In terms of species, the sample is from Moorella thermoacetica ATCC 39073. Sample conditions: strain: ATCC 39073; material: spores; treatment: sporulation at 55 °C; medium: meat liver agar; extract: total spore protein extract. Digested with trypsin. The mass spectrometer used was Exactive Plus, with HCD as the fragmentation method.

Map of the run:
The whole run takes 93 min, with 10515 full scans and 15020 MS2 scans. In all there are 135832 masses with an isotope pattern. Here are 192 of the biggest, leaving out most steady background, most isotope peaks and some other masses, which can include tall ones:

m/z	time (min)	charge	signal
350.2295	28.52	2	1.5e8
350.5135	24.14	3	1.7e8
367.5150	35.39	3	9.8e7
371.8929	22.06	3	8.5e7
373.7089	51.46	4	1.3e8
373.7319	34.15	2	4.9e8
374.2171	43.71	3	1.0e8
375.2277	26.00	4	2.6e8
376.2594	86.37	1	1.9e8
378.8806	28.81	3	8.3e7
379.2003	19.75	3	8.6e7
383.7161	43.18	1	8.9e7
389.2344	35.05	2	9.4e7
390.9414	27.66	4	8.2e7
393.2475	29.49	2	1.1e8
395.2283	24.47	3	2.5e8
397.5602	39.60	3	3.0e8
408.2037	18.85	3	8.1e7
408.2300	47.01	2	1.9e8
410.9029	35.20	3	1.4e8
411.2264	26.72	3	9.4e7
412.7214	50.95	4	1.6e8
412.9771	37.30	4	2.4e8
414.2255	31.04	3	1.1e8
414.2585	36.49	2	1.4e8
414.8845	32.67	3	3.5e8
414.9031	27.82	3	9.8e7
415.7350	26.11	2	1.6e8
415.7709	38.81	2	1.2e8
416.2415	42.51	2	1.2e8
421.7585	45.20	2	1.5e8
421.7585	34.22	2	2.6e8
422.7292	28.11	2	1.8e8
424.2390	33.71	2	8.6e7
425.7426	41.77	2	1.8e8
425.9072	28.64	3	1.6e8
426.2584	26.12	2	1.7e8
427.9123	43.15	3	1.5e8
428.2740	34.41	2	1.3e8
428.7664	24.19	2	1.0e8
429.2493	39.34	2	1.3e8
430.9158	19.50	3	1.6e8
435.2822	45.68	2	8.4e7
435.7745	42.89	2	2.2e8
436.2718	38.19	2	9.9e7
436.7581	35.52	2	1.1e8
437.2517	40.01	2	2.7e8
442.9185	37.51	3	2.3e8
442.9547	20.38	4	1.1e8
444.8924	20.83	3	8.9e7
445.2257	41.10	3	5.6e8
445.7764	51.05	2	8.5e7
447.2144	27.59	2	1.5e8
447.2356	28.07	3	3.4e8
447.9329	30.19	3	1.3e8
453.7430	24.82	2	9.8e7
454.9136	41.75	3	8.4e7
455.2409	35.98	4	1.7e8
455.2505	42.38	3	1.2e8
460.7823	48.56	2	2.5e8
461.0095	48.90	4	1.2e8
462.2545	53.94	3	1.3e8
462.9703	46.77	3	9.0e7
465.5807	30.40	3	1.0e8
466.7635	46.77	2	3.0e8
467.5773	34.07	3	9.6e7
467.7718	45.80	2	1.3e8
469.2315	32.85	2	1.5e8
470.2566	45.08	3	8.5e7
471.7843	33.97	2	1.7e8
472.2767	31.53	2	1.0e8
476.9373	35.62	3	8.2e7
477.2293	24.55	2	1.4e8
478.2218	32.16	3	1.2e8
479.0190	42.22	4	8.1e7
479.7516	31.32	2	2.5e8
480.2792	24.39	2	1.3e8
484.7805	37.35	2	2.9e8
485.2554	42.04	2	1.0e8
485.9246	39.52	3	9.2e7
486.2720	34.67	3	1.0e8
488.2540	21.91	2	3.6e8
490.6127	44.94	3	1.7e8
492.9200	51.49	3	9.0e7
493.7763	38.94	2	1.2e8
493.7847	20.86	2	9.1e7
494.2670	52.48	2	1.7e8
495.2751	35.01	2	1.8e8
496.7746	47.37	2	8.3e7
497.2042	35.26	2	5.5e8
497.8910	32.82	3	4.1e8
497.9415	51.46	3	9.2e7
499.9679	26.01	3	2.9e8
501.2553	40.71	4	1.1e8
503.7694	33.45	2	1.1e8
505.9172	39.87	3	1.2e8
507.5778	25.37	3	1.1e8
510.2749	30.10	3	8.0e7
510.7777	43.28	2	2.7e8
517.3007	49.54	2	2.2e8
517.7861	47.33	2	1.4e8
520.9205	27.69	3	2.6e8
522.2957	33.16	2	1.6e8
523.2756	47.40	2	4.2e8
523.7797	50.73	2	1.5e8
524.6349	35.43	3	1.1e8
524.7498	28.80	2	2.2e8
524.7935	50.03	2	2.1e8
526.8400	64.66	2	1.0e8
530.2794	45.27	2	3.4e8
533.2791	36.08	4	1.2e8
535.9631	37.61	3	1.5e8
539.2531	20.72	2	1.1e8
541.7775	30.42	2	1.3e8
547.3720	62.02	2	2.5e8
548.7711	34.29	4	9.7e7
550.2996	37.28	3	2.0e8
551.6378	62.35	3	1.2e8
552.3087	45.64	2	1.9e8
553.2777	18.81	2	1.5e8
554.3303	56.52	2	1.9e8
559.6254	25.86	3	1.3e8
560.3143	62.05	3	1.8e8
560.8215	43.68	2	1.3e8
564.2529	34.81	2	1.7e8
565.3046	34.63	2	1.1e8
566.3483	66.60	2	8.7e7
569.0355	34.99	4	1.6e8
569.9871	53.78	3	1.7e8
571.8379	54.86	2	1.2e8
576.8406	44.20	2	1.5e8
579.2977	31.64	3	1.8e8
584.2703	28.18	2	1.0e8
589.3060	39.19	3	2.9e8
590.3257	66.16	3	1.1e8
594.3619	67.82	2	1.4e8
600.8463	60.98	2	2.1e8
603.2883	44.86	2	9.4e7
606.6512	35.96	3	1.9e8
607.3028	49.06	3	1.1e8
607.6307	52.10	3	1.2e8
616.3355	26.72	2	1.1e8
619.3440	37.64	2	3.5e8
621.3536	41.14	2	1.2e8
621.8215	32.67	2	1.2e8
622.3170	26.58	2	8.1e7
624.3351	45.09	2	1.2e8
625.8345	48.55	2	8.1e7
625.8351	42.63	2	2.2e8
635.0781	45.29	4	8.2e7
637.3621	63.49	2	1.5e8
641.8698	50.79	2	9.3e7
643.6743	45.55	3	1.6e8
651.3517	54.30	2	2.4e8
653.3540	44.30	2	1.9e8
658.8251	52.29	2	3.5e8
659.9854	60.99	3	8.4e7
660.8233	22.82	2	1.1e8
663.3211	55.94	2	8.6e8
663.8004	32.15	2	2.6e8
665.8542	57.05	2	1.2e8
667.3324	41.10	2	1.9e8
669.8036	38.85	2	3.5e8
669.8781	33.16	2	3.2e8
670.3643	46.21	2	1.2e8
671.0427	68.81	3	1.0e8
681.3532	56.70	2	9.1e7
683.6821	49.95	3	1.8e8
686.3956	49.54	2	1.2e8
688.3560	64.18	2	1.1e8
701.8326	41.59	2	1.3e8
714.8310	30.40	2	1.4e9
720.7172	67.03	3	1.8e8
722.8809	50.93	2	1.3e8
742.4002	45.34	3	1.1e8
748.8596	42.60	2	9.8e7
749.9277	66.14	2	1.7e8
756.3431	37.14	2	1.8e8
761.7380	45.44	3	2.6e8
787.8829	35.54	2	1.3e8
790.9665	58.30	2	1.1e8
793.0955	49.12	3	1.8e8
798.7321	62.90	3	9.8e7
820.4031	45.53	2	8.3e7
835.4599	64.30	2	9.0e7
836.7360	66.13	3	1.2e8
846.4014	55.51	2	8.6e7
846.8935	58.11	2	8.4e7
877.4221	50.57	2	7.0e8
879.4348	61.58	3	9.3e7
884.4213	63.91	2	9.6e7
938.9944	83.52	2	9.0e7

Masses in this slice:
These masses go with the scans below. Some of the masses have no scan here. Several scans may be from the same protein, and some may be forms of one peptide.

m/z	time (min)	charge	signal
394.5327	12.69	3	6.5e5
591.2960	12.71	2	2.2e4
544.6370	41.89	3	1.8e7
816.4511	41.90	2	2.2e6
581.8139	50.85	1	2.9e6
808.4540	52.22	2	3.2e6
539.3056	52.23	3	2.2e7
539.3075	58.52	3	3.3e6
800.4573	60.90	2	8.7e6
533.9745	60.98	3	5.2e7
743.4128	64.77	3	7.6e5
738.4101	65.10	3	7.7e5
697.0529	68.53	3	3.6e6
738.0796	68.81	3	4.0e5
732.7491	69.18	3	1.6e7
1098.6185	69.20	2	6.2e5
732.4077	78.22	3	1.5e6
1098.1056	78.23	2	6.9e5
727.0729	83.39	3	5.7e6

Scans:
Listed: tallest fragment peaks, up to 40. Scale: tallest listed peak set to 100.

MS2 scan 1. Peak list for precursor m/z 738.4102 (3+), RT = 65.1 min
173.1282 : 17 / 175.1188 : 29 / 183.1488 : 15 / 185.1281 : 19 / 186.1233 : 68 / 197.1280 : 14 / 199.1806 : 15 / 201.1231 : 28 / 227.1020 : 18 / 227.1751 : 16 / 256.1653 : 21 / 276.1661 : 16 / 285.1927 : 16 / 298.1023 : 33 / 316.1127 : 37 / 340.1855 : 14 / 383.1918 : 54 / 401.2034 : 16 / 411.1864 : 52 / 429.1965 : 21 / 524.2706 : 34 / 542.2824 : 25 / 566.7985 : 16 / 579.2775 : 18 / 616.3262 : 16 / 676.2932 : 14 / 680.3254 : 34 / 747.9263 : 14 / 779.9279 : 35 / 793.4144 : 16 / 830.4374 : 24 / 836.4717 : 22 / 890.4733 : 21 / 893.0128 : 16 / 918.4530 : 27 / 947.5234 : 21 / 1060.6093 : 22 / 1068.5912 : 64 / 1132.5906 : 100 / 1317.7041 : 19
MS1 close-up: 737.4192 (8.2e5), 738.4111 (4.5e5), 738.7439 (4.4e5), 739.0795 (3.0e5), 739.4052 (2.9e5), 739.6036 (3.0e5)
Ions assigned: 579.2775 = y5; 680.3254 = y6; 793.4144 = y7; 1132.5906 = y10; 566.7985 = y10++; 1317.7041 = y12; 779.9279 = y15++; 836.4717 = y16++; 893.0128 = y17++; 316.1127 = b3; 429.1965 = b4; 542.2824 = b5; 616.3262 = y6-CH4SO; 1068.5912 = y10-CH4SO; 747.9263 = y15-CH4SO++; 298.1023 = b3-H2O; 411.1864 = b4-H2O; 524.2706 = b5-H2O; 401.2034 = a4; 185.1281 = IA internal; 186.1233 = GK internal; 199.1806 = IL-CO internal; 227.1020 = PE internal; 227.1751 = IL internal; 256.1653 = IAA internal; 285.1927 = VGK internal; 340.1855 = PEL internal
Ranked matches:
1. Q[+0.9840]ADILIAAVGKPELITGDM[+15.9949]IK, 90%

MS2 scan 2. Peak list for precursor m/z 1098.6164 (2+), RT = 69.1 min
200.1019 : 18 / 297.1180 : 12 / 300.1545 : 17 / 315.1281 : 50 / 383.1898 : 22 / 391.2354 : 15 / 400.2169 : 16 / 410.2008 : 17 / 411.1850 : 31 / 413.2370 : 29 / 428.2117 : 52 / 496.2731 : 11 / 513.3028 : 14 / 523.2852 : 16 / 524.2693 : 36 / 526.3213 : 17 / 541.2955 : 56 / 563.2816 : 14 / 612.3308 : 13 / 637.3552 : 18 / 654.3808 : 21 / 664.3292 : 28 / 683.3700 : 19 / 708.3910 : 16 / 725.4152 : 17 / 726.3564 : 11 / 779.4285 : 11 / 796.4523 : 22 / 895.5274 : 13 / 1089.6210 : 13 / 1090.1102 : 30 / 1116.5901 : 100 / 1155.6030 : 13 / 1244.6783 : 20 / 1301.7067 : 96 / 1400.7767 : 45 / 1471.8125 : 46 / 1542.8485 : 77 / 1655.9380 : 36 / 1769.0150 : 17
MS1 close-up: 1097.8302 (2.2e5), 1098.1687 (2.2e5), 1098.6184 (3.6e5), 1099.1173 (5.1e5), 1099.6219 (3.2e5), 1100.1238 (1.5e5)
Ions assigned: 391.2354 = y3; 563.2816 = y5; 664.3292 = y6; 1116.5901 = y10; 1244.6783 = y11; 1301.7067 = y12; 1400.7767 = y13; 1471.8125 = y14; 1542.8485 = y15; 1655.9380 = y16; 1769.0150 = y17; 200.1019 = b2; 315.1281 = b3; 428.2117 = b4; 541.2955 = b5; 654.3808 = b6; 725.4152 = b7; 796.4523 = b8; 895.5274 = b9; 297.1180 = b3-H2O; 410.2008 = b4-H2O; 411.1850 = b4-NH3; 523.2852 = b5-H2O; 524.2693 = b5-NH3; 637.3552 = b6-NH3; 708.3910 = b7-NH3; 779.4285 = b8-NH3; 400.2169 = a4; 513.3028 = a5; 1090.1102 = parent-NH3++; 300.1545 = ADI internal; 413.2370 = ADIL internal
Ranked matches:
1. QADILIAAVGKPELITGDMIK, 99%

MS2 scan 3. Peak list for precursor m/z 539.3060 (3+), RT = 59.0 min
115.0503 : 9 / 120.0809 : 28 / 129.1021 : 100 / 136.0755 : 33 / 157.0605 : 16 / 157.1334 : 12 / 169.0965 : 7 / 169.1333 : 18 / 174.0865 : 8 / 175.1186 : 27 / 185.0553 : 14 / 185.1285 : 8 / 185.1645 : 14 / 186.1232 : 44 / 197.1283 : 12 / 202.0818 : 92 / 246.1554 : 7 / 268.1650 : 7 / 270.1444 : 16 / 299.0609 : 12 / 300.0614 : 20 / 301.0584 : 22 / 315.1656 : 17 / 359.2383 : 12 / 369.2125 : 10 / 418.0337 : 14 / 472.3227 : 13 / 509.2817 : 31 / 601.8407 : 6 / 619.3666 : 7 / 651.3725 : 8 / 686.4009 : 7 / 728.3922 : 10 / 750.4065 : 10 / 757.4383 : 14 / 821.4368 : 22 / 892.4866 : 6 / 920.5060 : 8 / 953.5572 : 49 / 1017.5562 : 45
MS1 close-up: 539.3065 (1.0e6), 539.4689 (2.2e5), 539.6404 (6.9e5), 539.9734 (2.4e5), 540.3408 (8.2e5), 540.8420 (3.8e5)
Ions assigned: 175.1186 = y1; 246.1554 = y2; 359.2383 = y3; 472.3227 = y4; 821.4368 = y7; 920.5060 = y8; 1017.5562 = y9; 509.2817 = y9++; 601.8407 = y11++; 651.3725 = y12++; 202.0818 = b2; 315.1656 = b3; 686.4009 = y6-CH4SO; 757.4383 = y7-CH4SO; 953.5572 = y9-CH4SO; 185.0553 = b2-NH3; 174.0865 = a2; 157.1334 = LA-CO internal; 169.1333 = PV-CO internal; 185.1285 = LA internal; 186.1232 = GK internal; 197.1283 = PV internal; 268.1650 = PVA internal
Ranked matches:
1. SNIVGKPVAMM[+15.9949]LLAR, 85%
2. SNIVGKPVAM[+15.9949]MLLAR, 15%
Same sequence; the site is what is uncertain.

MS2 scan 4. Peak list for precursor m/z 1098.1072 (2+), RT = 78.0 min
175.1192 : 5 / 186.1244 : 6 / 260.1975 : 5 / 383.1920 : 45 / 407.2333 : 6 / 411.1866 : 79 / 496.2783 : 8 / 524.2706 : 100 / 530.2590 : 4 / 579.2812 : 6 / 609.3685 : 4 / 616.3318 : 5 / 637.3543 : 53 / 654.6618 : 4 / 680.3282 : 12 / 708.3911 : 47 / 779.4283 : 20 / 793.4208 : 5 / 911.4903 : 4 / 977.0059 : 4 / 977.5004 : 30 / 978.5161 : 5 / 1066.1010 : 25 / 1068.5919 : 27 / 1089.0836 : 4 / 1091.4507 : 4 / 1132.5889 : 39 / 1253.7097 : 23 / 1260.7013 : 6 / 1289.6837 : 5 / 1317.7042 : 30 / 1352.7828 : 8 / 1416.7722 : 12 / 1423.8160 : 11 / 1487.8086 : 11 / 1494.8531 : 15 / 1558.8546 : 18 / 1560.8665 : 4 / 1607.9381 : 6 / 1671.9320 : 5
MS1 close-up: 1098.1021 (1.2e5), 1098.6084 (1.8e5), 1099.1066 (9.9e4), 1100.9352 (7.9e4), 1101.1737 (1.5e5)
Relative to scan 1, this peptide measures about 18.01 Da lighter. Recurring here: scan 1's y5, y6, y10 and y12. Moved by the same mass: that scan's b4 to 411.1866, b5 to 524.2706.
Ions assigned: 260.1975 = y2; 407.2333 = y3; 579.2812 = y5; 680.3282 = y6; 1132.5889 = y10; 1317.7042 = y12; 1416.7722 = y13; 1487.8086 = y14; 1558.8546 = y15; 1671.9320 = y16; 411.1866 = b4; 524.2706 = b5; 637.3543 = b6; 708.3911 = b7; 779.4283 = b8; 616.3318 = y6-CH4SO; 1068.5919 = y10-CH4SO; 1253.7097 = y12-CH4SO; 1352.7828 = y13-CH4SO; 1423.8160 = y14-CH4SO; 1494.8531 = y15-CH4SO; 1607.9381 = y16-CH4SO; 383.1920 = a4; 496.2783 = a5; 1066.1010 = parent-CH4SO++; 186.1244 = GK internal
Ranked matches:
1. [-17.0265]-QADILIAAVGKPELITGDM[+15.9949]IK, 99%

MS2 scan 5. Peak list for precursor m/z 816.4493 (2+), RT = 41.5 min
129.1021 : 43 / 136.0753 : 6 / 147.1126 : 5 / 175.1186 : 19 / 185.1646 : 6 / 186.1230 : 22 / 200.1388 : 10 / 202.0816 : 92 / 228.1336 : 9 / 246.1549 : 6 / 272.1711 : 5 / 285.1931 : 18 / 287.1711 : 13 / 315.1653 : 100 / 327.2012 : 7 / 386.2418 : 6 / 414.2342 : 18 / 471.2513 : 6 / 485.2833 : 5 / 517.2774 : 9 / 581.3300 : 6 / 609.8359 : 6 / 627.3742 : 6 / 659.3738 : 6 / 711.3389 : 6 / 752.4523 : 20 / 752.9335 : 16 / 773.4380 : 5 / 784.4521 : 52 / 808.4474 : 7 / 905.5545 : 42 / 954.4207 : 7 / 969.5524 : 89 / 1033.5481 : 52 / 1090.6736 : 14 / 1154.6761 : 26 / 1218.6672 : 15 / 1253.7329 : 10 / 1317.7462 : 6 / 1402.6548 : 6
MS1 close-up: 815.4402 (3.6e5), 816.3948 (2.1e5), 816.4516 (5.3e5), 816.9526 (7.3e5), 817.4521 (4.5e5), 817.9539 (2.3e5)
Compared with scan 3, this peptide measures about 15.99 Da heavier. Shared peaks include that scan's b2, b3, y1 and y2. Shifted by that mass, divided by the ion's charge: scan 3's y9 to 1033.5481, y9++ to 517.2774, y11++ to 609.8359, y12++ to 659.3738.
Ions assigned: 175.1186 = y1; 246.1549 = y2; 1033.5481 = y9; 517.2774 = y9++; 581.3300 = y10++; 1218.6672 = y11; 609.8359 = y11++; 1317.7462 = y12; 659.3738 = y12++; 202.0816 = b2; 315.1653 = b3; 414.2342 = b4; 471.2513 = b5; 969.5524 = y9-CH4SO; 485.2833 = y9-CH4SO++; 1253.7329 = y12-CH4SO; 627.3742 = y12-CH4SO++; 287.1711 = a3; 386.2418 = a4; 784.4521 = parent-CH4SO++; 186.1230 = GK internal; 200.1388 = NI-CO internal; 228.1336 = NI internal; 285.1931 = VGK internal; 327.2012 = NIV internal
Ranked matches:
1. SNIVGKPVAM[+15.9949]M[+15.9949]LLAR, 99%

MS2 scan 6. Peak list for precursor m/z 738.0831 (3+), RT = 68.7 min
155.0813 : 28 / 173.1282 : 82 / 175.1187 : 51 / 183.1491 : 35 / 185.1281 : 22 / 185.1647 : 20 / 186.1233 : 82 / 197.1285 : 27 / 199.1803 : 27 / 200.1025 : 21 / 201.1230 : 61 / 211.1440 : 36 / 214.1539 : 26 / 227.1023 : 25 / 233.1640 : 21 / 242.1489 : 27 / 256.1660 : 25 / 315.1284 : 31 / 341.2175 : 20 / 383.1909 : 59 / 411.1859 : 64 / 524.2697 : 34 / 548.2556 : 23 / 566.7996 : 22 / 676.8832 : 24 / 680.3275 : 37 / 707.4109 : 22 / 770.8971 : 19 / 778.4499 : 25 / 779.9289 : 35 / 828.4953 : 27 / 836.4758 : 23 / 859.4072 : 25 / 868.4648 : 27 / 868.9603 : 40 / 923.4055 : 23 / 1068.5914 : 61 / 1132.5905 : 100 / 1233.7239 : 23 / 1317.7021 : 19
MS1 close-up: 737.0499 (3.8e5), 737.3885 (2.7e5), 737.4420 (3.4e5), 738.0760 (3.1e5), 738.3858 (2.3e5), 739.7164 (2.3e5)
Against scan 1, the neutral mass is about 0.98 Da lighter. The peaks in common include scan 1's y6, y10, y10++, y12, y15++ and y16++. Moved by the same mass: scan 1's b3 to 315.1284.
Ions assigned: 680.3275 = y6; 1132.5905 = y10; 566.7996 = y10++; 1317.7021 = y12; 779.9289 = y15++; 836.4758 = y16++; 200.1025 = b2; 315.1284 = b3; 1068.5914 = y10-CH4SO; 411.1859 = b4-NH3; 524.2697 = b5-NH3; 707.4109 = b7-H2O; 778.4499 = b8-H2O; 242.1489 = AAV internal; 256.1660 = IAA internal
Ranked matches:
1. QADILIAAVGKPELITGDM[+15.9949]IK, 90%

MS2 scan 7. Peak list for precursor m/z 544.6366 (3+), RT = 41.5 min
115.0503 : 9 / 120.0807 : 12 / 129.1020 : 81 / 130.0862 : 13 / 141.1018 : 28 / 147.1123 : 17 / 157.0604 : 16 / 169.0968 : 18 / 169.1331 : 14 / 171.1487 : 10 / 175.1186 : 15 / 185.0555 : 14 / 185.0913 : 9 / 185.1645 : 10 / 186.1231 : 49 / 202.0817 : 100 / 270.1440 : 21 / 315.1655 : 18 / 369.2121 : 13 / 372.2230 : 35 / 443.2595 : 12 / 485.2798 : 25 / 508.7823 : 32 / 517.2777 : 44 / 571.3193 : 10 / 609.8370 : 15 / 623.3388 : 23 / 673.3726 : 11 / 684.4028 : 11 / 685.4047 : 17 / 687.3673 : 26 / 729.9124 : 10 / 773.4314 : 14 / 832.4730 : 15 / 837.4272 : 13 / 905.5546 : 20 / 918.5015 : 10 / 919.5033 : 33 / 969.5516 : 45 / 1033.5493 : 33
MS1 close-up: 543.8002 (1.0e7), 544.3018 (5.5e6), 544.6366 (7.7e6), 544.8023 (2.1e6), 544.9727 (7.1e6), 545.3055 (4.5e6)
The same neutral mass as scan 5, in a different charge state and at about the same time. The peaks in common include that scan's b2, b3, y1, y9, y9++ and y11++.
Ions assigned: 175.1186 = y1; 837.4272 = y7; 1033.5493 = y9; 517.2777 = y9++; 609.8370 = y11++; 202.0817 = b2; 315.1655 = b3; 773.4314 = y7-CH4SO; 969.5516 = y9-CH4SO; 485.2798 = y9-CH4SO++; 185.0555 = b2-NH3
Ranked matches:
1. SNIVGKPVAM[+15.9949]M[+15.9949]LLAR, 90%

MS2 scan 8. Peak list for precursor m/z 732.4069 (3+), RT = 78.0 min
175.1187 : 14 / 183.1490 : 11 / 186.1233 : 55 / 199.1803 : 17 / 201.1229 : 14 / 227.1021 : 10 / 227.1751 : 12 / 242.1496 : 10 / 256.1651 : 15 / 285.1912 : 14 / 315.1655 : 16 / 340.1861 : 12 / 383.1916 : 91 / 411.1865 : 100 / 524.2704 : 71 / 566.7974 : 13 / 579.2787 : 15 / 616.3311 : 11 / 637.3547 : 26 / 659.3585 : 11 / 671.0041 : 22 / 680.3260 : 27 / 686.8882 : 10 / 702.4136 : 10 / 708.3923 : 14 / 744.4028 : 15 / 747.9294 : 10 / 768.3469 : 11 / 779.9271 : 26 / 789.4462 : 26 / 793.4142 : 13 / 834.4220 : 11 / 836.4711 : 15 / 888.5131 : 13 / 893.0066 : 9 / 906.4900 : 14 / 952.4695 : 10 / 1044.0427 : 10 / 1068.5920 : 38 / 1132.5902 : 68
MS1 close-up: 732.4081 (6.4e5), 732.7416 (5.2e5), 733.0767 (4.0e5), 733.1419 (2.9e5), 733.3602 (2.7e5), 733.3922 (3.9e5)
The same neutral mass as scan 4, at another charge and at about the same time. Recurring here: scan 4's b4, b5, b6, b7, y5, y6 and y10.
Ions assigned: 579.2787 = y5; 680.3260 = y6; 793.4142 = y7; 906.4900 = y8; 1132.5902 = y10; 566.7974 = y10++; 659.3585 = y12++; 744.4028 = y14++; 779.9271 = y15++; 836.4711 = y16++; 893.0066 = y17++; 411.1865 = b4; 524.2704 = b5; 637.3547 = b6; 708.3923 = b7; 616.3311 = y6-CH4SO; 1068.5920 = y10-CH4SO; 747.9294 = y15-CH4SO++; 383.1916 = a4; 186.1233 = GK internal; 199.1803 = IL-CO internal; 227.1021 = PE internal; 227.1751 = IL internal; 242.1496 = AAV internal; 256.1651 = IAA internal; 285.1912 = VGK internal; 340.1861 = PEL internal
Ranked matches:
1. [-17.0265]-QADILIAAVGKPELITGDM[+15.9949]IK, 99%

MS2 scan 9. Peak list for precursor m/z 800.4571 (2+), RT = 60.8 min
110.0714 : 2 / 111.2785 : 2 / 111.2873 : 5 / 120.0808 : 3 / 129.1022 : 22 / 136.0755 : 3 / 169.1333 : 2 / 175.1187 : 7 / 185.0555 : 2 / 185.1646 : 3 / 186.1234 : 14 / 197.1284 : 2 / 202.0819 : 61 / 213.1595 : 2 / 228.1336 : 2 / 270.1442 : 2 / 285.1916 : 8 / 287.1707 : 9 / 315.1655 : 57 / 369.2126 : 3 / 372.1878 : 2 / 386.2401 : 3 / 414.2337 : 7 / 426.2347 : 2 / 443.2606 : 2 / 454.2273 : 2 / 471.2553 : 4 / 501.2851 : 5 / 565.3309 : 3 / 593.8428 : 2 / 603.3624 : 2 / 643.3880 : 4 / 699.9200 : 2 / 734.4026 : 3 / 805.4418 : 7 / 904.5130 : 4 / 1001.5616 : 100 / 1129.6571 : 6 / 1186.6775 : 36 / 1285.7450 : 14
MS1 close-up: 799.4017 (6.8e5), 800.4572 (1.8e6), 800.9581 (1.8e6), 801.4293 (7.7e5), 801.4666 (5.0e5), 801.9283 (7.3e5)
Against scan 3, this peptide measures about 16.00 Da lighter. The peaks in common include that scan's b2, b3 and y1. Moved by the same mass, divided by the ion's charge: that scan's y7 to 805.4418, y8 to 904.5130, y9 to 1001.5616, y9++ to 501.2851, y11++ to 593.8428.
Ions assigned: 175.1187 = y1; 603.3624 = y5; 734.4026 = y6; 805.4418 = y7; 904.5130 = y8; 1001.5616 = y9; 501.2851 = y9++; 1129.6571 = y10; 565.3309 = y10++; 1186.6775 = y11; 593.8428 = y11++; 1285.7450 = y12; 699.9200 = y13++; 202.0819 = b2; 315.1655 = b3; 414.2337 = b4; 471.2553 = b5; 185.0555 = b2-NH3; 454.2273 = b5-NH3; 287.1707 = a3; 386.2401 = a4; 443.2606 = a5; 169.1333 = PV-CO internal; 185.1646 = IV-CO internal; 186.1234 = GK internal; 197.1284 = PV internal; 213.1595 = IV internal; 228.1336 = NI internal; 285.1916 = VGK internal
Ranked matches:
1. SNIVGKPVAMMLLAR, 99%

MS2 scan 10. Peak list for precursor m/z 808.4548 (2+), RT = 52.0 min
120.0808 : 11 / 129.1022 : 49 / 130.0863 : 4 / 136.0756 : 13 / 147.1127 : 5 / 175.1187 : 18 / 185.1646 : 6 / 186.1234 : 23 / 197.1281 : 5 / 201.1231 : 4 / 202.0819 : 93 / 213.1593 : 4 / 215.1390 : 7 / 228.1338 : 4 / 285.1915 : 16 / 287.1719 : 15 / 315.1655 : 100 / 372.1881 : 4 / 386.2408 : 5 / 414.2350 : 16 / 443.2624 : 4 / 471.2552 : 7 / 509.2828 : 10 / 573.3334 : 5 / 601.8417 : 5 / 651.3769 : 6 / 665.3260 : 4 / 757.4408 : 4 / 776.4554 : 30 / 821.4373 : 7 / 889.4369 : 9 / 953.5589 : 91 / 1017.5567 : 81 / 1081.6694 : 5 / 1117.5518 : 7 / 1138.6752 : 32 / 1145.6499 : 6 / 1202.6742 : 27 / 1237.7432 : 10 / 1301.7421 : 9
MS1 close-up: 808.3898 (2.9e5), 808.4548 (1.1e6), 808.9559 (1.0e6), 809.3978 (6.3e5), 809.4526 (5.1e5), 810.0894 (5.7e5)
The same neutral mass as scan 3, in a different charge state, but 7 min earlier. The peaks in common include scan 3's b2, b3, y1, y7, y9, y9++, y11++ and y12++.
Ions assigned: 175.1187 = y1; 821.4373 = y7; 1017.5567 = y9; 509.2828 = y9++; 1145.6499 = y10; 573.3334 = y10++; 1202.6742 = y11; 601.8417 = y11++; 1301.7421 = y12; 651.3769 = y12++; 202.0819 = b2; 315.1655 = b3; 414.2350 = b4; 471.2552 = b5; 757.4408 = y7-CH4SO; 953.5589 = y9-CH4SO; 1138.6752 = y11-CH4SO; 1237.7432 = y12-CH4SO; 287.1719 = a3; 386.2408 = a4; 443.2624 = a5; 776.4554 = parent-CH4SO++; 185.1646 = IV-CO internal; 186.1234 = GK internal; 197.1281 = PV internal; 213.1593 = IV internal; 228.1338 = NI internal; 285.1915 = VGK internal
Ranked matches:
1. SNIVGKPVAMM[+15.9949]LLAR, 50%
2. SNIVGKPVAM[+15.9949]MLLAR, 45%
Same sequence; the site is what is uncertain.

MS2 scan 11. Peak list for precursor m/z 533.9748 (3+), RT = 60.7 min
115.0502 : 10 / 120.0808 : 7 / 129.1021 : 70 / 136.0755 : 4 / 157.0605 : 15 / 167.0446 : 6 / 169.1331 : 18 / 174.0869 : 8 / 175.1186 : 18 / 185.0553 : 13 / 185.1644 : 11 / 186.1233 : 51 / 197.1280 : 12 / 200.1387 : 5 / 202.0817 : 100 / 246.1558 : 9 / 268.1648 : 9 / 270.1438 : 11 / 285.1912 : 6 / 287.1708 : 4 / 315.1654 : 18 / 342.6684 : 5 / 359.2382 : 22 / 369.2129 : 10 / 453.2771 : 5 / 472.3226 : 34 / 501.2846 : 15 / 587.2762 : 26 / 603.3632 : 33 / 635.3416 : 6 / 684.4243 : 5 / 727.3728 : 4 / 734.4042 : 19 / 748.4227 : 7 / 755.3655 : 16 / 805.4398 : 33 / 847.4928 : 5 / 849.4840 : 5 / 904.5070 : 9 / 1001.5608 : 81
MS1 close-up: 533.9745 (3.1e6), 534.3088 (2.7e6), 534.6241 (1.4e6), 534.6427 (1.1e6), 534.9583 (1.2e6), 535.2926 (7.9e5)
Same neutral mass as scan 9, at another charge and at about the same time. The peaks in common include scan 9's b3, y1, y5, y6, y7, y8, y9 and y9++.
Ions assigned: 175.1186 = y1; 246.1558 = y2; 359.2382 = y3; 472.3226 = y4; 603.3632 = y5; 734.4042 = y6; 805.4398 = y7; 904.5070 = y8; 1001.5608 = y9; 501.2846 = y9++; 202.0817 = b2; 315.1654 = b3; 748.4227 = y14-NH3++; 185.0553 = b2-NH3; 849.4840 = b9-NH3; 174.0869 = a2; 287.1708 = a3; 169.1331 = PV-CO internal; 186.1233 = GK internal; 197.1280 = PV internal; 268.1648 = PVA internal; 285.1912 = VGK internal
Ranked matches:
1. SNIVGKPVAMMLLAR, 99%
Probably co-isolated: DRTVDPAVLEM[+15.9949]LVK/3 at m/z 534.62, with 587.2762 = b5; 635.3416 = y5; 755.3655 = b7; 847.4928 = y7

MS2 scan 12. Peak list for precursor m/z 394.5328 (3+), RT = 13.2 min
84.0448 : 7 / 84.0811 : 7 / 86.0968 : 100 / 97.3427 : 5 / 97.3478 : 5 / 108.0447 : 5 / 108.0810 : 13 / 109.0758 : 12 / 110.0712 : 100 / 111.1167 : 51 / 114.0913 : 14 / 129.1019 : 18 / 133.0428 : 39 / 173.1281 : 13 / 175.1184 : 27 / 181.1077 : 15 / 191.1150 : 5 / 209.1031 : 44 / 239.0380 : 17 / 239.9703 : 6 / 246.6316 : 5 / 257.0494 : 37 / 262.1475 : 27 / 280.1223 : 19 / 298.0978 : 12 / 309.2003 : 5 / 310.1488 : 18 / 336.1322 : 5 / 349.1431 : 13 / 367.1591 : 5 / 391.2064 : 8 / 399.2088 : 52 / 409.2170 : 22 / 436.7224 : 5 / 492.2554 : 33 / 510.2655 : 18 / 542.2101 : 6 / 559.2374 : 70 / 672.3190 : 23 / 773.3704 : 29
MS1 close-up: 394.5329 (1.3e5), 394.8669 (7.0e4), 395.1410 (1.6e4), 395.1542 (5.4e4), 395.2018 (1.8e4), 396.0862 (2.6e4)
Ions assigned: 175.1184 = y1; 262.1475 = y2; 399.2088 = y3; 559.2374 = y4; 280.1223 = y4++; 672.3190 = y5; 773.3704 = y6; 436.7224 = y7++; 209.1031 = b2; 310.1488 = b3; 409.2170 = b4; 510.2655 = b5; 542.2101 = y4-NH3; 391.2064 = b4-H2O; 492.2554 = b5-H2O; 246.6316 = b5-H2O++; 181.1077 = a2; 298.0978 = C[+57.0215]H internal; 86.0968 = L/I immonium; 110.0712 = H immonium; 133.0428 = C(cam) immonium
Ranked matches:
1. HATVTIC[+57.0215]HSR, 99%

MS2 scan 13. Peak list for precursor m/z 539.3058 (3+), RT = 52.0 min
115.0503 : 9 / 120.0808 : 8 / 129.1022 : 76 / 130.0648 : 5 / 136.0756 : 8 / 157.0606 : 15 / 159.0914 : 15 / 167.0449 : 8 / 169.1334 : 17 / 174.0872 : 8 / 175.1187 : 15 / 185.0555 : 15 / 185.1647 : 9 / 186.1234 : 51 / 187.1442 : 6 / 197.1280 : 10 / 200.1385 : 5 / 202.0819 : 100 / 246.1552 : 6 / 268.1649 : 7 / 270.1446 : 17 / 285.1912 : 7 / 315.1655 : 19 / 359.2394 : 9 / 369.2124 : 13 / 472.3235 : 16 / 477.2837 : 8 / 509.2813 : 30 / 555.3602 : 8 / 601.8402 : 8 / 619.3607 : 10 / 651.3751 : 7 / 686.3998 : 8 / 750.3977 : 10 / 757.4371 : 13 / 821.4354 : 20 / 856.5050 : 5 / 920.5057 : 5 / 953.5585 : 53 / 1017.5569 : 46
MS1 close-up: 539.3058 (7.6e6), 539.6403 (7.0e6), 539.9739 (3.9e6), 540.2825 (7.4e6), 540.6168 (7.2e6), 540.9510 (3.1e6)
Same precursor as scan 3, but 7 min earlier. The peaks in common include scan 3's y3, y4, y7, y8, y9, y9++, y11++ and y12++.
Ions assigned: 175.1187 = y1; 246.1552 = y2; 359.2394 = y3; 472.3235 = y4; 619.3607 = y5; 750.3977 = y6; 821.4354 = y7; 920.5057 = y8; 1017.5569 = y9; 509.2813 = y9++; 601.8402 = y11++; 651.3751 = y12++; 202.0819 = b2; 315.1655 = b3; 555.3602 = y5-CH4SO; 686.3998 = y6-CH4SO; 757.4371 = y7-CH4SO; 856.5050 = y8-CH4SO; 953.5585 = y9-CH4SO; 477.2837 = y9-CH4SO++; 185.0555 = b2-NH3; 174.0872 = a2; 169.1334 = PV-CO internal; 186.1234 = GK internal; 197.1280 = PV internal; 268.1649 = PVA internal; 285.1912 = VGK internal
Ranked matches:
1. SNIVGKPVAMM[+15.9949]LLAR, 90%
2. SNIVGKPVAM[+15.9949]MLLAR, 5%
Same sequence; the site is what is uncertain.

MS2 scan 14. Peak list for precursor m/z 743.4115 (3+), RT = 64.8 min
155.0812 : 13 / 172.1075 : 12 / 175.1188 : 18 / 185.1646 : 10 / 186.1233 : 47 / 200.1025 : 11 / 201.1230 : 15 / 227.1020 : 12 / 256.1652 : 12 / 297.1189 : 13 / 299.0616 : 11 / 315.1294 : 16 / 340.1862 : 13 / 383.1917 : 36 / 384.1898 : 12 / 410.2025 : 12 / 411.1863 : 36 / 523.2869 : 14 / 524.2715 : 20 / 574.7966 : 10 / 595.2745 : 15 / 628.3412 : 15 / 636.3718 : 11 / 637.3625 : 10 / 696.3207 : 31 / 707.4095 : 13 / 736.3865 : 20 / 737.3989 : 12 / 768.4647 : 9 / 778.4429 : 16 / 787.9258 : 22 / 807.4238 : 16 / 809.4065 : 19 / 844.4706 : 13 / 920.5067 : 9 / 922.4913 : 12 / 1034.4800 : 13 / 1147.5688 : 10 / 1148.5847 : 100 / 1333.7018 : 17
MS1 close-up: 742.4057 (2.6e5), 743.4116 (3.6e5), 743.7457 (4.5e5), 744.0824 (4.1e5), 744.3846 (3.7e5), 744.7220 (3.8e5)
Against scan 2, this peptide measures about 31.99 Da heavier. Recurring here: that scan's b2 and b3. Shifted by that mass: that scan's y5 to 595.2745, y6 to 696.3207, y10 to 1148.5847, y12 to 1333.7018.
Ions assigned: 595.2745 = y5; 696.3207 = y6; 809.4065 = y7; 922.4913 = y8; 1148.5847 = y10; 574.7966 = y10++; 1333.7018 = y12; 787.9258 = y15++; 844.4706 = y16++; 200.1025 = b2; 315.1294 = b3; 297.1189 = b3-H2O; 410.2025 = b4-H2O; 411.1863 = b4-NH3; 523.2869 = b5-H2O; 524.2715 = b5-NH3; 636.3718 = b6-H2O; 707.4095 = b7-H2O; 778.4429 = b8-H2O; 172.1075 = a2; 186.1233 = GK internal; 227.1020 = PE internal; 256.1652 = IAA internal; 340.1862 = PEL internal
Ranked matches:
1. QADILIAAVGKPELITGDM[+31.9898]IK, 85%

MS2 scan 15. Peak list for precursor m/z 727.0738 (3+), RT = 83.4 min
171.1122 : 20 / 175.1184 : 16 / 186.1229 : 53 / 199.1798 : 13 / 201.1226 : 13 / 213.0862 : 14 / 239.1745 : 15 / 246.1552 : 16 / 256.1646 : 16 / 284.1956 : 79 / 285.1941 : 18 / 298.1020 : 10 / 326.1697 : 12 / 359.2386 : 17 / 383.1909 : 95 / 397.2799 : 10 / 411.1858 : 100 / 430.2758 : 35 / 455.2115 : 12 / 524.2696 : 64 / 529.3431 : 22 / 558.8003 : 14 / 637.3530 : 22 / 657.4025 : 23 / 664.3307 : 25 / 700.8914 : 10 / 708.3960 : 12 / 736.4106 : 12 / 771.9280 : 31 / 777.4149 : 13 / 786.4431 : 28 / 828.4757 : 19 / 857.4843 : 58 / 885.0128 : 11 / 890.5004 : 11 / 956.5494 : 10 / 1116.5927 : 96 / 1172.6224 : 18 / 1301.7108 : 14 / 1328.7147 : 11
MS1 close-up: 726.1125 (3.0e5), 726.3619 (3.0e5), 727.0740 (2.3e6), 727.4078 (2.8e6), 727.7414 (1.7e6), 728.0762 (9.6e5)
Against scan 8, this peptide measures about 16.00 Da lighter. Recurring here: scan 8's b4, b5, b6 and b7. Shifted by that mass, divided by the ion's charge: scan 8's y6 to 664.3307, y7 to 777.4149, y8 to 890.5004, y10 to 1116.5927, y10++ to 558.8003.
Ions assigned: 664.3307 = y6; 777.4149 = y7; 890.5004 = y8; 1116.5927 = y10; 558.8003 = y10++; 1301.7108 = y12; 700.8914 = y13++; 736.4106 = y14++; 771.9280 = y15++; 828.4757 = y16++; 885.0128 = y17++; 298.1020 = b3; 411.1858 = b4; 524.2696 = b5; 637.3530 = b6; 708.3960 = b7; 383.1909 = a4; 171.1122 = AV internal; 186.1229 = GK internal; 256.1646 = IAA internal
Ranked matches:
1. [-17.0265]-QADILIAAVGKPELITGDMIK, 99%

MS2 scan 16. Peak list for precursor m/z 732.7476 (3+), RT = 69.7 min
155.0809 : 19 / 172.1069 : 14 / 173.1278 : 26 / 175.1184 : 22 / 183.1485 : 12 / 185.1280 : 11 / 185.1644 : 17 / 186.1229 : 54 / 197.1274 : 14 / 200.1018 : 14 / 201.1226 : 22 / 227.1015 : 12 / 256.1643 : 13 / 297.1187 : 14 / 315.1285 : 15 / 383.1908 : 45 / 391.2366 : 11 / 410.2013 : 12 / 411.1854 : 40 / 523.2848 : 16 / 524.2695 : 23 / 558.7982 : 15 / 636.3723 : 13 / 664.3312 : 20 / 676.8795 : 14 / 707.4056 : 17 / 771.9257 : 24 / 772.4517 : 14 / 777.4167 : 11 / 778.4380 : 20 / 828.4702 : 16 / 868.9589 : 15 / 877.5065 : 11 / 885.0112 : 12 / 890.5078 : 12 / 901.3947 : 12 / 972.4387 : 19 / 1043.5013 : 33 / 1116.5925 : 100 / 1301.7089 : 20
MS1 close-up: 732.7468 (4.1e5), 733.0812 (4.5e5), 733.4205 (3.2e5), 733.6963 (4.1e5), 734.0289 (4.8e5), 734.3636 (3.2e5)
Same neutral mass as scan 2, at another charge. The peaks in common include that scan's b2, b3, y3, y6, y10 and y12.
Ions assigned: 391.2366 = y3; 664.3312 = y6; 777.4167 = y7; 1116.5925 = y10; 558.7982 = y10++; 1301.7089 = y12; 771.9257 = y15++; 828.4702 = y16++; 885.0112 = y17++; 200.1018 = b2; 315.1285 = b3; 297.1187 = b3-H2O; 410.2013 = b4-H2O; 411.1854 = b4-NH3; 523.2848 = b5-H2O; 524.2695 = b5-NH3; 636.3723 = b6-H2O; 707.4056 = b7-H2O; 778.4380 = b8-H2O; 877.5065 = b9-H2O; 172.1069 = a2; 185.1280 = IA internal; 186.1229 = GK internal; 227.1015 = PE internal; 256.1643 = IAA internal
Ranked matches:
1. QADILIAAVGKPELITGDMIK, 99%

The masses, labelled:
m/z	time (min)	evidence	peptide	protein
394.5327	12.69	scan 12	HATVTIC[+57.0215]HSR	folD
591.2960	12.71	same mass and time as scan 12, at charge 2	HATVTIC[+57.0215]HSR	folD
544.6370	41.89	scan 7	SNIVGKPVAM[+15.9949]M[+15.9949]LLAR	folD
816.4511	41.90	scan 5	SNIVGKPVAM[+15.9949]M[+15.9949]LLAR	folD
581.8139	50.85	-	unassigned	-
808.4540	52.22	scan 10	SNIVGKPVAMM[+15.9949]LLAR (site uncertain)	folD
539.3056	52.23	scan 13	SNIVGKPVAMM[+15.9949]LLAR (site uncertain)	folD
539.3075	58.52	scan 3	SNIVGKPVAMM[+15.9949]LLAR (site uncertain)	folD
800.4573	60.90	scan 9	SNIVGKPVAMMLLAR	folD
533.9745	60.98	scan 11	SNIVGKPVAMMLLAR	folD
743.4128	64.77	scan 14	QADILIAAVGKPELITGDM[+31.9898]IK	folD
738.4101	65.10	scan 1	Q[+0.9840]ADILIAAVGKPELITGDM[+15.9949]IK	folD
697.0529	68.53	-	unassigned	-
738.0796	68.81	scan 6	QADILIAAVGKPELITGDM[+15.9949]IK	folD
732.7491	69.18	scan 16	QADILIAAVGKPELITGDMIK	folD
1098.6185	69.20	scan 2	QADILIAAVGKPELITGDMIK	folD
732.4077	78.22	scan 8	[-17.0265]-QADILIAAVGKPELITGDM[+15.9949]IK	folD
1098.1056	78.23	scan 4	[-17.0265]-QADILIAAVGKPELITGDM[+15.9949]IK	folD
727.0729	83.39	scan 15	[-17.0265]-QADILIAAVGKPELITGDMIK	folD

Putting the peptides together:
- Scans 1, 2, 3, 4, 5, 6, 7, 8, 9, 10, 11, 12, 13, 14, 15 and 16: 3 peptides of Bifunctional protein FolD (folD, Q2RIB4). These scans cover residues 167-191 and 201-221 of its 280 residues.